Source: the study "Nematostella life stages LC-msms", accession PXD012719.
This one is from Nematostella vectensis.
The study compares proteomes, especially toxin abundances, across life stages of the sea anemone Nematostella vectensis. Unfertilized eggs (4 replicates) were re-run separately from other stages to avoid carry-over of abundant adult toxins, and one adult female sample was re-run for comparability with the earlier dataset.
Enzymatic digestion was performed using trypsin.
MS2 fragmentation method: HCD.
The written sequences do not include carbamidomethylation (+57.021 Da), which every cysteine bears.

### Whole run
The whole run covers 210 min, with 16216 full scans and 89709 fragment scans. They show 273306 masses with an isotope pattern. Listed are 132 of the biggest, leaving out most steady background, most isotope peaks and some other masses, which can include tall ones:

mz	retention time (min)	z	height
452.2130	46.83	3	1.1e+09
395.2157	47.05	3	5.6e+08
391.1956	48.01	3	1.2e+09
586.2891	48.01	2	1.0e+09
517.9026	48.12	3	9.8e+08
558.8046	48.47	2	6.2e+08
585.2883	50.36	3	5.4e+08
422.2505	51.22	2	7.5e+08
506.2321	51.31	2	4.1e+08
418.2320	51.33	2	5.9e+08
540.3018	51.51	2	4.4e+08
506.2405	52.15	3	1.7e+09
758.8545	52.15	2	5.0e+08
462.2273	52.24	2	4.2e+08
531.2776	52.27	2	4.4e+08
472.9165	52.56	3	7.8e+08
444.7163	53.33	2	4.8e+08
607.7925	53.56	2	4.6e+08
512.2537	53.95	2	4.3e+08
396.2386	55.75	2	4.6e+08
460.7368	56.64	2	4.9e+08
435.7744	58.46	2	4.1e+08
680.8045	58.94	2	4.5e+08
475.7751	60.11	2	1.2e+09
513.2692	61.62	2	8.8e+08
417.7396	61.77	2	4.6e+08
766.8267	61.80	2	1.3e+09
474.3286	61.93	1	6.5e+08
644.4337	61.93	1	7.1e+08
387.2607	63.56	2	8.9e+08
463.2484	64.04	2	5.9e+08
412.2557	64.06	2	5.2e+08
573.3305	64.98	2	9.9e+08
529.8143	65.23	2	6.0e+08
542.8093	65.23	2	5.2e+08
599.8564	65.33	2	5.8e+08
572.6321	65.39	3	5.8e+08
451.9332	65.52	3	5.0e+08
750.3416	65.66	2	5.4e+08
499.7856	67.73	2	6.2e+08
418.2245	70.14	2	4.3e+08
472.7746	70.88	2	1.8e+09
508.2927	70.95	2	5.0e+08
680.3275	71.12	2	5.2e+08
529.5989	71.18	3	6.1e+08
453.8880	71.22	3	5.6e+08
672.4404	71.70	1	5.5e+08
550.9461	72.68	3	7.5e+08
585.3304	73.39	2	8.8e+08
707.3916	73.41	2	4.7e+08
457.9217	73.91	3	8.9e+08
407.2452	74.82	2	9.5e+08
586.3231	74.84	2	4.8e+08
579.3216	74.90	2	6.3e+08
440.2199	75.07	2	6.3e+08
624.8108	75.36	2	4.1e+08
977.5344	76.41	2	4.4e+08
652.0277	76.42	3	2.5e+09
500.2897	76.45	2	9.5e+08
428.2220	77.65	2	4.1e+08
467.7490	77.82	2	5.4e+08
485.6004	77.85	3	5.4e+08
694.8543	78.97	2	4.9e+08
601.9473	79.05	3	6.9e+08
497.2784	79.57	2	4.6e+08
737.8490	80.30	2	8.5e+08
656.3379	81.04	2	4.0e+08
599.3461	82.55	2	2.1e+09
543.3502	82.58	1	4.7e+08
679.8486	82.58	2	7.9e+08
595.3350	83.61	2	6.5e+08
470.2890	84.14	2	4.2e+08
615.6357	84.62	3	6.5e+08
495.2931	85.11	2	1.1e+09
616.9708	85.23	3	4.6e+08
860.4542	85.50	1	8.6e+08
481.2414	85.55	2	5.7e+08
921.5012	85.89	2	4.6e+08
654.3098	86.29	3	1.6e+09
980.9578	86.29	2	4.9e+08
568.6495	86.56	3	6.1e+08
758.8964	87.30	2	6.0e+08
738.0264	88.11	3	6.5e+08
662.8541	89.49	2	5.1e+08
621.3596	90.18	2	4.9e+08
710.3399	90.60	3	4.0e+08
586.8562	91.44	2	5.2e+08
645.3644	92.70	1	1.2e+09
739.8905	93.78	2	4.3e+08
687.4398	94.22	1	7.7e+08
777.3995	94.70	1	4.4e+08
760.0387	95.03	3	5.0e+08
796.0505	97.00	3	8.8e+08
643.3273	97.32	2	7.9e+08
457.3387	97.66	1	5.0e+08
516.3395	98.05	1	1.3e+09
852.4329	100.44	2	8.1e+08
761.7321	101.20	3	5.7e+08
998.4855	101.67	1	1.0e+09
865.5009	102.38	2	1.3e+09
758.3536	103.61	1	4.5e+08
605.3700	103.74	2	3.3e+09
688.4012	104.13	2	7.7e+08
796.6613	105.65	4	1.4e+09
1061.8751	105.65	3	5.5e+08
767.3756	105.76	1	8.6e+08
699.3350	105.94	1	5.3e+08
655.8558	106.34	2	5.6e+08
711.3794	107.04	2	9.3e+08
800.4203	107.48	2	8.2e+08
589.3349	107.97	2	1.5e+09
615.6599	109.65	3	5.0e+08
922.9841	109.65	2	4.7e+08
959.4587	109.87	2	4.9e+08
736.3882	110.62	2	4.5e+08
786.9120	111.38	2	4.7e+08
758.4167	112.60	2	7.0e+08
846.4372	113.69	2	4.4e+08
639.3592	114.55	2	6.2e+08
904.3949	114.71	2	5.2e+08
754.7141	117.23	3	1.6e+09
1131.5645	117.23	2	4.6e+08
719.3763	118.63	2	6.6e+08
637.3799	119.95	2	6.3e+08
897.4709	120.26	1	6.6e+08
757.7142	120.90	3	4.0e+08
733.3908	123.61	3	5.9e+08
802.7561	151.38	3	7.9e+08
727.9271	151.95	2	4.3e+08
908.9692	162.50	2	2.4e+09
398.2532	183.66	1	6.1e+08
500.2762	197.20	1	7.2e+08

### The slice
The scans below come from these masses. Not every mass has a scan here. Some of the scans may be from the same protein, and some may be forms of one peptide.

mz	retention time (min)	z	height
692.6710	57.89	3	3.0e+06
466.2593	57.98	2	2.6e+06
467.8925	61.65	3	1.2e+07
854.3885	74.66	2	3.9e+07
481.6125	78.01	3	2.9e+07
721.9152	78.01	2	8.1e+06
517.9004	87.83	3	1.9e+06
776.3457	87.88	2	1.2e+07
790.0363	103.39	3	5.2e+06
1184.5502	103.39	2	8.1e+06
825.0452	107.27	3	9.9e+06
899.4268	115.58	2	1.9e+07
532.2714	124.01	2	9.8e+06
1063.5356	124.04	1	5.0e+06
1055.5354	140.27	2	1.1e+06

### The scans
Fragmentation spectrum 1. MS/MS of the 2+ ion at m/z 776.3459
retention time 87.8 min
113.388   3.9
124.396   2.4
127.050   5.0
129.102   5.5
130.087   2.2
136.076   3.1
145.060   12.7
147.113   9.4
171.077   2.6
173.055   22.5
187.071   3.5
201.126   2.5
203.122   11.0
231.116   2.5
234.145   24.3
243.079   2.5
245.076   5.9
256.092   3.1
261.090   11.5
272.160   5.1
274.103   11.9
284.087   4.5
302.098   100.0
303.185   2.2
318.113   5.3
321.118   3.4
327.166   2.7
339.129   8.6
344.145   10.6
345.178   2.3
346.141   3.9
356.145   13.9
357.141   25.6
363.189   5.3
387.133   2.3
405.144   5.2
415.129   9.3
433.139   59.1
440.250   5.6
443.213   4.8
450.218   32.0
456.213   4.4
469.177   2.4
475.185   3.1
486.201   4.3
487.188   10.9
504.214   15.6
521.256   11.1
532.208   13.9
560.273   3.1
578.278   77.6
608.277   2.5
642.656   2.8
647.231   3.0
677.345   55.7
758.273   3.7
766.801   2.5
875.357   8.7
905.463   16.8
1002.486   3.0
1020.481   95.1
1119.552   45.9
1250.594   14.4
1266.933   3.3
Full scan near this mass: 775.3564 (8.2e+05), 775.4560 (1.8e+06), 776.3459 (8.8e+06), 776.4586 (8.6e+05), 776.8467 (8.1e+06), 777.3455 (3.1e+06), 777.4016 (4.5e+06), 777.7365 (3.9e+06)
Annotation: y1 (147.113); y2 (234.145); y3 (363.189); y4 (450.218); y5 (521.256); y6 (578.278); y7 (677.345); y9 (905.463); y10 (1020.481); y11 (1119.552); y12 (1250.594); b2 (173.055); b3 (302.098); b4 (433.139); b5 (532.208); b6 (647.231); y1-H2O (129.102); y1-NH3 (130.087); y3-H2O (345.178); b3-H2O (284.087); b4-H2O (415.129); b7-H2O (758.273); a2 (145.060); a3 (274.103); a4 (405.144); a5 (504.214); GE internal (187.071); MV-CO internal (203.122); MV internal (231.116); EM-H2O internal (243.079); DE internal (245.076); EM internal (261.090); GEM internal (318.113); VDE internal (344.145); MVD internal (346.141); VDEV internal (443.213); EMVD internal (475.185)
First choice: N(deam)GEMVDEVVGASESK
Match confidence: firm
Not ruled out: none found

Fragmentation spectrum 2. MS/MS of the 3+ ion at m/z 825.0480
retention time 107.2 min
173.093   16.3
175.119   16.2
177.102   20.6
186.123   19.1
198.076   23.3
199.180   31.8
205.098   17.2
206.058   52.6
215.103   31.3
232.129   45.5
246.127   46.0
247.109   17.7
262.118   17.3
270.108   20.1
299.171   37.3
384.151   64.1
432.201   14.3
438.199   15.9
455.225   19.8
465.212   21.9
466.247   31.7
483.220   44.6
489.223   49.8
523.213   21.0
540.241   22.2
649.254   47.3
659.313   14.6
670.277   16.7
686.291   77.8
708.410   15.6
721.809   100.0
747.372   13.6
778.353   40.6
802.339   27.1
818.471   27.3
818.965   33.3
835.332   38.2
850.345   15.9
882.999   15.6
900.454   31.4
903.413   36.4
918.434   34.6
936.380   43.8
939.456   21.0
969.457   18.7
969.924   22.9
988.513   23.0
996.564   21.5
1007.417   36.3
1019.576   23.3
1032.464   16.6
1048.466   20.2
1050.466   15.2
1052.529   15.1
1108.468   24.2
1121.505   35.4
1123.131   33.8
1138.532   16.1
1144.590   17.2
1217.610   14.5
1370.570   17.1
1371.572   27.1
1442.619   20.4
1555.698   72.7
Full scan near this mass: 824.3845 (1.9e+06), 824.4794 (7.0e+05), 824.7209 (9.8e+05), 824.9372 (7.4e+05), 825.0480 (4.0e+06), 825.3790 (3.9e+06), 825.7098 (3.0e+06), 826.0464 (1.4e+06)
Annotation: y1 (175.119); y3 (432.201); y4 (489.223); y5 (649.254); y6 (835.332); y7 (936.380); y8 (1007.417); y9 (1108.468); y11 (1370.570); b6 (747.372); b9 (988.513); b3-H2O^2+ (186.123); b8-NH3 (900.454); y11 13C (1371.572)
First choice: FLKDNEVAAIDFTATWCGPCR with an M+2 precursor
Match confidence: fair
Not ruled out: FLKDN(deam)EVAAIDFTATWCGPCR with an M+1 precursor (speculative)

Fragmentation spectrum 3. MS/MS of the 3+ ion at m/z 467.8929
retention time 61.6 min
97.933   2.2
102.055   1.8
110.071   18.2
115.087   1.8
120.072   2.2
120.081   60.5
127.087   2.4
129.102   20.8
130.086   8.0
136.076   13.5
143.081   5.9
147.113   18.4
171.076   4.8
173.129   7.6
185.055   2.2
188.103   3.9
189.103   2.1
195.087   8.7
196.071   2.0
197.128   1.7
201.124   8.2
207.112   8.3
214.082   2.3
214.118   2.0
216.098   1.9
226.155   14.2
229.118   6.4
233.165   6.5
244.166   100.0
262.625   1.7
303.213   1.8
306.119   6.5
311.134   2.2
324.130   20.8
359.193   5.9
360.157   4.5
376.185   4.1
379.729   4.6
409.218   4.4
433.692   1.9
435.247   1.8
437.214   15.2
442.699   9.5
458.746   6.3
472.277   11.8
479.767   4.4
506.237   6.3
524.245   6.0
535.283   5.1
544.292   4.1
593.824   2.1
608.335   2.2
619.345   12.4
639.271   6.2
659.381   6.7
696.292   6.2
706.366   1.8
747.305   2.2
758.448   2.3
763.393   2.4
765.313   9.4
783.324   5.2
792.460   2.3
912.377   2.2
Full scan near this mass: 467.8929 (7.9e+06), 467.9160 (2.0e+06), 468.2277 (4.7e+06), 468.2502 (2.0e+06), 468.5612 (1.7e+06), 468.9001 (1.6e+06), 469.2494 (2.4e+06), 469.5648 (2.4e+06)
Annotation: y1 (147.113); y2 (244.166); y3 (359.193); y4 (472.277); y5 (619.345); y7 (763.393); b2 (195.087); b3 (324.130); b4 (437.214); b5 (524.245); b5^2+ (262.625); b6 (639.271); b7 (696.292); b8 (783.324); y1-H2O (129.102); y1-NH3 (130.086); y2-H2O (226.155); b3-H2O (306.119); b5-H2O (506.237); b6-H2O^2+ (311.134); b8-H2O (765.313); b9-H2O (912.377); a4 (409.218); LS-CO internal (173.129); LS internal (201.124); ID internal (229.118); FID internal (376.185); Imm-E (102.055); Imm-H (110.071); Imm-F (120.081)
First choice: HGELSDGSFIDPK
Match confidence: firm
Not ruled out: none found

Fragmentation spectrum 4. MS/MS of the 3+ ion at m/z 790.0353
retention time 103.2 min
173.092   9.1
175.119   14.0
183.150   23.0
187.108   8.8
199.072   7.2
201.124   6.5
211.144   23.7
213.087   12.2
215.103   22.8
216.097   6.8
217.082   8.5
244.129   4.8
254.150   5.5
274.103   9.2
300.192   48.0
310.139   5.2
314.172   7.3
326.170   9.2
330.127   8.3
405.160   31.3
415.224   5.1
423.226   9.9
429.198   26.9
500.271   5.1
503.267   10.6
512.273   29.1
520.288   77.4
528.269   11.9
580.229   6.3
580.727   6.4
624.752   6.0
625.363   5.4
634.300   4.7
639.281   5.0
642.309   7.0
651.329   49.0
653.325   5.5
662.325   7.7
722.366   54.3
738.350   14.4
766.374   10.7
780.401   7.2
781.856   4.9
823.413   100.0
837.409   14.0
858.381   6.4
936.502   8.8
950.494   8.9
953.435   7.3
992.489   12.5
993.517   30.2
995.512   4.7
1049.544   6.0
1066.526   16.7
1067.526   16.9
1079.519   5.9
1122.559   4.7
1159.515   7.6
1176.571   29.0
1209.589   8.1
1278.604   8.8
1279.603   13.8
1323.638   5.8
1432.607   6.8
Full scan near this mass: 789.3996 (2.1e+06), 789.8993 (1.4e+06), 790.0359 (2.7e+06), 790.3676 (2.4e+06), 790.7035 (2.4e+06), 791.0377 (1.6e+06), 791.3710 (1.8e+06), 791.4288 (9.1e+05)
Annotation: y1 (175.119); y4 (520.288); y5 (651.329); y5^2+ (326.170); y6 (722.366); y7 (823.413); y8 (936.502); y9 (993.517); y10 (1122.559); y11 (1209.589); b2 (215.103); b3 (314.172); b4 (429.198); b5 (528.269); b6 (642.309); b8 (858.381); b11 (1159.515); b14 (1432.607); y4-NH3 (503.267); y5-NH3 (634.300); a2 (187.108); a5 (500.271); TA internal (173.092); SE-H2O internal (199.072); SE internal (217.082); SEG internal (274.103); DVD internal (330.127)
First choice: VDVDVNSETAESEGITAMPTFR
Match confidence: firm
Not ruled out: none found

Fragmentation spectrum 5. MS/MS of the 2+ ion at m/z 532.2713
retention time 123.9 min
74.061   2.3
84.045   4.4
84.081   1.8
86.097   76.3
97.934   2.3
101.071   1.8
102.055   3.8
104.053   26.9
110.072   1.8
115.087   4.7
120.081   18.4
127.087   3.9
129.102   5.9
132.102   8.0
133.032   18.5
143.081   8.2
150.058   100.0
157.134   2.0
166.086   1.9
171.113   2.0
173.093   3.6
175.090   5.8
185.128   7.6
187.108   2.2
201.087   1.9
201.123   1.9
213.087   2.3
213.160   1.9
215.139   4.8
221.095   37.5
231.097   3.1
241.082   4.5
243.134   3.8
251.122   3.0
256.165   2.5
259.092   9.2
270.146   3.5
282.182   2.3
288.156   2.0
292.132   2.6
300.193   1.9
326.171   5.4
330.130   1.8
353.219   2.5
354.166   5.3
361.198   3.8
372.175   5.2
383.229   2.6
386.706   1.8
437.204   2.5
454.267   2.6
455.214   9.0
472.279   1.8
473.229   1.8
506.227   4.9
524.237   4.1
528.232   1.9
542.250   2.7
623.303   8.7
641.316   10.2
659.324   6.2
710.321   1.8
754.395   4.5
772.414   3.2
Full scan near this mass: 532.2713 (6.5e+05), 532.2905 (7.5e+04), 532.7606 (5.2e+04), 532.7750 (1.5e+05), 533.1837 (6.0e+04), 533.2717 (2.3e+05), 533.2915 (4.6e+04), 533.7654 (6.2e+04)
Annotation: y1 (150.058); y2 (221.095); y3 (292.132); b2 (259.092); b3 (372.175); b4 (473.229); b6 (659.324); b7 (772.414); b2-H2O (241.082); b3-H2O (354.166); b4-H2O (455.214); b5-H2O (542.250); b6-H2O (641.316); b7-H2O (754.395); a1 (102.055); a2 (231.097); AA-CO internal (115.087); AA internal (143.081); LA-CO internal (157.134); LA internal (185.128); SV internal (187.108); VL internal (213.160); IT internal (215.139); EI internal (243.134); LAA internal (256.165); TSV-H2O internal (270.146); SVL-H2O internal (282.182); TSV internal (288.156); SVL internal (300.193); Imm-T (74.061); Imm-E-H2O (84.045); Imm-L/I (86.097); Imm-M (104.053)
First choice: EEITSVLAAM
Match confidence: firm
Not ruled out: none found

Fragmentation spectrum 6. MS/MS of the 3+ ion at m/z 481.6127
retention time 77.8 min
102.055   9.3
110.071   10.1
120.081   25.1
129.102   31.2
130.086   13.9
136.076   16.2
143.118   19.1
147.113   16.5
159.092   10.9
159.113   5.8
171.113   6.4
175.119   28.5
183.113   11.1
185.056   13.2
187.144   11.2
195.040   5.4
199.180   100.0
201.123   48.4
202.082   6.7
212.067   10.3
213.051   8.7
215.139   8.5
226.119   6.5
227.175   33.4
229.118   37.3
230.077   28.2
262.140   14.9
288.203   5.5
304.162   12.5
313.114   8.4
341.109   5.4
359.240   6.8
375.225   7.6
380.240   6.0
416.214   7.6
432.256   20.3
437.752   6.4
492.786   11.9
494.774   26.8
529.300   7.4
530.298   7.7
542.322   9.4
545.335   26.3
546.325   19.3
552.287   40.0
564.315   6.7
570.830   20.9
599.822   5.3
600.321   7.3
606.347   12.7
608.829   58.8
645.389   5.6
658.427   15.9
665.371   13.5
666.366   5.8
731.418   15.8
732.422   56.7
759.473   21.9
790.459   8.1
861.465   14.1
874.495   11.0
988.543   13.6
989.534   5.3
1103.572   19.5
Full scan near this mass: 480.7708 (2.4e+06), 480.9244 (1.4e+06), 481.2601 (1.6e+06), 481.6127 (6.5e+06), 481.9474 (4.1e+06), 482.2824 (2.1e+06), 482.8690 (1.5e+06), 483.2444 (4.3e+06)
Annotation: y1 (175.119); y2 (304.162); y3 (432.256); y4 (545.335); y5 (658.427); y6 (759.473); y6^2+ (380.240); y7 (874.495); y7^2+ (437.752); y8 (988.543); y8^2+ (494.774); y9 (1103.572); y9^2+ (552.287); y10^2+ (608.829); y11^2+ (665.371); b2 (227.175); y10-H2O^2+ (599.822); y10-NH3^2+ (600.321); a2 (199.180); TL-CO internal (187.144); LD-CO internal (201.123); DN-CO internal (202.082); TL internal (215.139); LD internal (229.118); DN internal (230.077); Imm-E (102.055)
First choice: ILLDNDTLLKER
Match confidence: firm
Not ruled out: none found

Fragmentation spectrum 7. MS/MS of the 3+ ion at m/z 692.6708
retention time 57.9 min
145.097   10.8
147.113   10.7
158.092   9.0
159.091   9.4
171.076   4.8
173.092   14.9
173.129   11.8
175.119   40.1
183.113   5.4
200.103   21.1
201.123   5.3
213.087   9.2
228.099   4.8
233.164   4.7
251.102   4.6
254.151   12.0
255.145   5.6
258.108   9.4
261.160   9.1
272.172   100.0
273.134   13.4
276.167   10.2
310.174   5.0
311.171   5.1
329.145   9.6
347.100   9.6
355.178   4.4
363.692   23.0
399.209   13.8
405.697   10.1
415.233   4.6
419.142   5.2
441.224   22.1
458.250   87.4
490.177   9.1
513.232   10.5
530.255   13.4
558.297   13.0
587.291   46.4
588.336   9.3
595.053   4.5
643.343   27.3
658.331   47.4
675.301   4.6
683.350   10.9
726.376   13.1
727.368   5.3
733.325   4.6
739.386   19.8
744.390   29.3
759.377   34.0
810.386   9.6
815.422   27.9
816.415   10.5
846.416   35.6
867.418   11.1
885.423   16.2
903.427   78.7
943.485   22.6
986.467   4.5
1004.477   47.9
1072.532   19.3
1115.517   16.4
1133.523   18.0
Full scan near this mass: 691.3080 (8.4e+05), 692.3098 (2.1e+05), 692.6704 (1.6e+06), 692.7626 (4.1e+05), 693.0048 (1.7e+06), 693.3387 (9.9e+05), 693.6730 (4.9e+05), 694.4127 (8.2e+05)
Annotation: y1 (175.119); y3 (458.250); y4 (587.291); y5 (658.331); y6 (759.377); y7 (846.416); y8 (903.427); y9 (1004.477); y10 (1133.523); b5 (530.255); b6 (643.343); b7 (744.390); b8 (815.422); b9 (943.485); b10 (1072.532); y1-NH3 (158.092); y3-NH3 (441.224); y8-H2O (885.423); y9-H2O (986.467); y10-H2O (1115.517); b3-H2O (311.171); b5-NH3 (513.232); b7-H2O (726.376); b7-NH3 (727.368); b7-H2O^2+ (363.692); b8-H2O^2+ (399.209); TA-CO internal (145.097); TA internal (173.092); AQ internal (200.103); QE internal (258.108); AQE internal (329.145); Imm-W (159.091)
First choice: KEASNLTAQETGSTAEPWR
Match confidence: firm
Not ruled out: none found

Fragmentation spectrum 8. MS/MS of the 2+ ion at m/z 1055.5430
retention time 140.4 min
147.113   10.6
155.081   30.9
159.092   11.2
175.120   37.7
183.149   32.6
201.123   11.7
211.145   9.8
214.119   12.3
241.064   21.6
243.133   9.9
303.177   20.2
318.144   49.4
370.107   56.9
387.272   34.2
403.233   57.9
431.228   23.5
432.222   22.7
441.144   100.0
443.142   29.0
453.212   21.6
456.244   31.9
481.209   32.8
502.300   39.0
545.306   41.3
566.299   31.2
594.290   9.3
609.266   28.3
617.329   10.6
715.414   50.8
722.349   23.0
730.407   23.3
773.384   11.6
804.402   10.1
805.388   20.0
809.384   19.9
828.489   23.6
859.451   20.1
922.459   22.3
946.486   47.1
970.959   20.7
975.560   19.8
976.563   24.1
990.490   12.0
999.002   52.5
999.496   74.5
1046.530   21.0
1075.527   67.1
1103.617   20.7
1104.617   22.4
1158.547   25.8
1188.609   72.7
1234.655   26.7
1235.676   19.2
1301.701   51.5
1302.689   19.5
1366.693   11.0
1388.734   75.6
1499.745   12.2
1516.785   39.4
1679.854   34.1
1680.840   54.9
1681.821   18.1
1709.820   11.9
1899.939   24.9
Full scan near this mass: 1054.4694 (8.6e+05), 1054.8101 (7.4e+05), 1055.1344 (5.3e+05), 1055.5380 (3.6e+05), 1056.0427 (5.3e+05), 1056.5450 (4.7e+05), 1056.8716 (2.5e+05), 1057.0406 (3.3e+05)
Annotation: y1 (175.120); y3 (387.272); y4 (502.300); y5 (617.329); y6 (730.407); y7 (859.451); y8 (946.486); y9 (1075.527); y10 (1188.609); y11 (1301.701); y12 (1388.734); y13 (1516.785); y14 (1679.854); y16 (1899.939); y17^2+ (999.002); b2 (211.145); b4 (431.228); b5 (594.290); b6 (722.349); b7 (809.384); b8 (922.459); y13-NH3 (1499.745); y17-NH3^2+ (990.490); a2 (183.149); a4 (403.233); a5 (566.299); p-H2O^2+ (1046.530); PG internal (155.081); SL internal (201.123); LE internal (243.133); PGY internal (318.144); PGYY internal (481.209); PGYYQ internal (609.266); y17^2+ 13C (999.496)
First choice: LPGYYQSLLESELDDIVR
Match confidence: firm
Not ruled out: none found

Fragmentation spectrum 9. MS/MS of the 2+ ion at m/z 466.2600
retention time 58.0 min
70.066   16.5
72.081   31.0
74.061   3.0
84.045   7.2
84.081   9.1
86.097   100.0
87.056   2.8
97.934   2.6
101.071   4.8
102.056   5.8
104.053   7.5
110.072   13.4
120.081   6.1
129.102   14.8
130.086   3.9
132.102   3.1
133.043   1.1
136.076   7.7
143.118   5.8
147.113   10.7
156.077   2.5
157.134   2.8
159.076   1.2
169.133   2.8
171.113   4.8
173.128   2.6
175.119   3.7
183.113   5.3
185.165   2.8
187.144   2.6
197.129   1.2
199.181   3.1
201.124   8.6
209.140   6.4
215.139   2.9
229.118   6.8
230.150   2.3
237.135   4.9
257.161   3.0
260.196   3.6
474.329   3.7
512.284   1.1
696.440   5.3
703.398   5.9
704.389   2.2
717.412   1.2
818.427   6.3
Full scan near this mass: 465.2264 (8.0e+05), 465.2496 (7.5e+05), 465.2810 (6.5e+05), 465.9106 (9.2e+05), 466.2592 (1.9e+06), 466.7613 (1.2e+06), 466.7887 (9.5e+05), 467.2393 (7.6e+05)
Annotation: y1 (147.113); y2 (260.196); y4 (474.329); y6 (703.398); y7 (818.427); b2 (229.118); y1-H2O (129.102); y1-NH3 (130.086); a2 (201.124); TL-CO internal (187.144); TL-H2O internal (197.129); TL internal (215.139); Imm-T (74.061); Imm-K-NH3 (84.081); Imm-L/I (86.097); Imm-N (87.056)
First choice: LDNDTLLK
Match confidence: good
Not ruled out: none found

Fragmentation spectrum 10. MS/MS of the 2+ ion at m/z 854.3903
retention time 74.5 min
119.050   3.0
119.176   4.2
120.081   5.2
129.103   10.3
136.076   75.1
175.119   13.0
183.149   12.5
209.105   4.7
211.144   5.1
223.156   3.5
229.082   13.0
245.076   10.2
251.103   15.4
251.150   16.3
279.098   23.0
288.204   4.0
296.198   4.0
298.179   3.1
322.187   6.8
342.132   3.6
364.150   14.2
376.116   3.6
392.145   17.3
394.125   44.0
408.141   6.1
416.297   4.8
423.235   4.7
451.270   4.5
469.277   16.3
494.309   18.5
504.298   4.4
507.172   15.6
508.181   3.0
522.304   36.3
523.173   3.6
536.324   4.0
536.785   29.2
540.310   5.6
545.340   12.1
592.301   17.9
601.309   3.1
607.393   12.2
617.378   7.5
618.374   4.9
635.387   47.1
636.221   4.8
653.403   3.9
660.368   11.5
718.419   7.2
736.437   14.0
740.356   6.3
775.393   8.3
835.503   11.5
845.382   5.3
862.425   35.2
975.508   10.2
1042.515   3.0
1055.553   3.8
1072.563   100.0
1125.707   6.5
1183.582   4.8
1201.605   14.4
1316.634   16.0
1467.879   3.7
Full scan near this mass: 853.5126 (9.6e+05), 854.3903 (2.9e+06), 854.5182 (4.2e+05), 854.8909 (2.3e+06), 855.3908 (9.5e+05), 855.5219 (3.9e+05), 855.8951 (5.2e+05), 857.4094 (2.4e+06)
Annotation: y1 (175.119); y2 (288.204); y3 (416.297); y4 (545.340); y5 (660.368); y6 (775.393); y7 (862.425); y8 (975.508); y9 (1072.563); y9^2+ (536.785); y10 (1201.605); y10^2+ (601.309); y11 (1316.634); y12^2+ (740.356); b2 (229.082); b3 (392.145); b4 (507.172); b5 (636.221); y10-H2O^2+ (592.301); a3 (364.150); p-H2O^2+ (845.382); PI-CO internal (183.149); PI internal (211.144); DE internal (245.076); DY-CO internal (251.103); DY internal (279.098); PIS internal (298.179); DEP internal (342.132); DYD internal (394.125); YDE internal (408.141); Imm-Y (136.076)
First choice: (ac)-ADYDEPISDDEKIR
Match confidence: firm
Not ruled out: none found

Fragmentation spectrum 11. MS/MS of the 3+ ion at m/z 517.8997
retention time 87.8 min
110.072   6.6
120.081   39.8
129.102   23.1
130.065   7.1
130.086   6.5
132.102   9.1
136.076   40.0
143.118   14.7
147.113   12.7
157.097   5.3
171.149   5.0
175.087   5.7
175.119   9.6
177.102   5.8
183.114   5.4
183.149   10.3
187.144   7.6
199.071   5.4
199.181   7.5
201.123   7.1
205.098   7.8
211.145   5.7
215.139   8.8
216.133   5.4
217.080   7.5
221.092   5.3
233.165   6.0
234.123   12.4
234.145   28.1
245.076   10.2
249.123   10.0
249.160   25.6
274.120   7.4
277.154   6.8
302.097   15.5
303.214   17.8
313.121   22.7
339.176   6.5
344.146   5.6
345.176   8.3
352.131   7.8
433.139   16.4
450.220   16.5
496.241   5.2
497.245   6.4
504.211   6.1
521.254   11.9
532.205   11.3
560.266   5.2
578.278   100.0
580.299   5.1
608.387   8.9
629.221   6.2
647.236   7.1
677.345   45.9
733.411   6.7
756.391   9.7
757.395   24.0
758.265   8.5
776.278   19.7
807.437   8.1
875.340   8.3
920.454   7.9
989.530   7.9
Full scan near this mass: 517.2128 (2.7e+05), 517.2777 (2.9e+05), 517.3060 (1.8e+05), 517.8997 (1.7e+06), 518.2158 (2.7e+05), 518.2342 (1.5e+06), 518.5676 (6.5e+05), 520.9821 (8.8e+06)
The same neutral mass as scan 1, at another charge and at about the same time. Recurring here: scan 1's b5, b6, y1, y2, y4, y5, y6 and y7.
Annotation: y1 (147.113); y2 (234.145); y4 (450.220); y5 (521.254); y6 (578.278); y7 (677.345); y7^2+ (339.176); b3 (302.097); b4 (433.139); b5 (532.205); b6 (647.236); b7 (776.278); b8 (875.340); y1-H2O (129.102); y1-NH3 (130.086); y2-H2O (216.133); y3-H2O (345.176); y6-H2O (560.266); b6-H2O (629.221); b7-H2O (758.265); a5 (504.211); VG internal (157.097); SE-H2O internal (199.071); SE internal (217.080); DE internal (245.076); VDE internal (344.146)
First choice: N(deam)GEMVDEVVGASESK
Match confidence: firm
Not ruled out: none found

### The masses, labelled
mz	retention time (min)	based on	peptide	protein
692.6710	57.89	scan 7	KEASNLTAQETGSTAEPWR	F-actin-capping protein subunit alpha (A7S181)
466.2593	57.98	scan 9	LDNDTLLK	F-actin-capping protein subunit alpha (A7S181)
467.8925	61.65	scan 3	HGELSDGSFIDPK	F-actin-capping protein subunit alpha (A7S181)
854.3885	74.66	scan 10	(ac)-ADYDEPISDDEKIR	F-actin-capping protein subunit alpha (A7S181)
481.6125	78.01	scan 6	ILLDNDTLLKER	F-actin-capping protein subunit alpha (A7S181)
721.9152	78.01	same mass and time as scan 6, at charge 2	ILLDNDTLLKER	F-actin-capping protein subunit alpha (A7S181)
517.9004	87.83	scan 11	N(deam)GEMVDEVVGASESK	Thioredoxin (A7RQN2)
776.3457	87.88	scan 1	N(deam)GEMVDEVVGASESK	Thioredoxin (A7RQN2)
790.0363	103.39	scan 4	VDVDVNSETAESEGITAMPTFR	Thioredoxin (A7RQN2)
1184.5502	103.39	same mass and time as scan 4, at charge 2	VDVDVNSETAESEGITAMPTFR	Thioredoxin (A7RQN2)
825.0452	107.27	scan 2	FLKDNEVAAIDFTATWCGPCR with an M+2 precursor (uncertain)	Thioredoxin (A7RQN2)
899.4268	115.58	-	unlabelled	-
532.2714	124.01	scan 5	EEITSVLAAM	60S ribosomal protein L36 (A7SNU0)
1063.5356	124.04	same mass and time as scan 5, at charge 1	EEITSVLAAM	60S ribosomal protein L36 (A7SNU0)
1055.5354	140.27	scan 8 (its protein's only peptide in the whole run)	LPGYYQSLLESELDDIVR	Rab-GAP TBC domain-containing protein (A7SQE4) (rests on one peptide)

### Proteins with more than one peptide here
- Scans 1, 2, 4 and 11: 3 peptides of Thioredoxin (NEMVEDRAFT_v1g236543, A7RQN2). These scans cover residues 13-33, 54-75 and 79-93 of its 103 residues.
- Scans 3, 6, 7, 9 and 10: 5 peptides of F-actin-capping protein subunit alpha (NEMVEDRAFT_v1g242138, A7S181). These scans cover residues 2-15, 38-49, 78-90 and 102-120 of its 287 residues.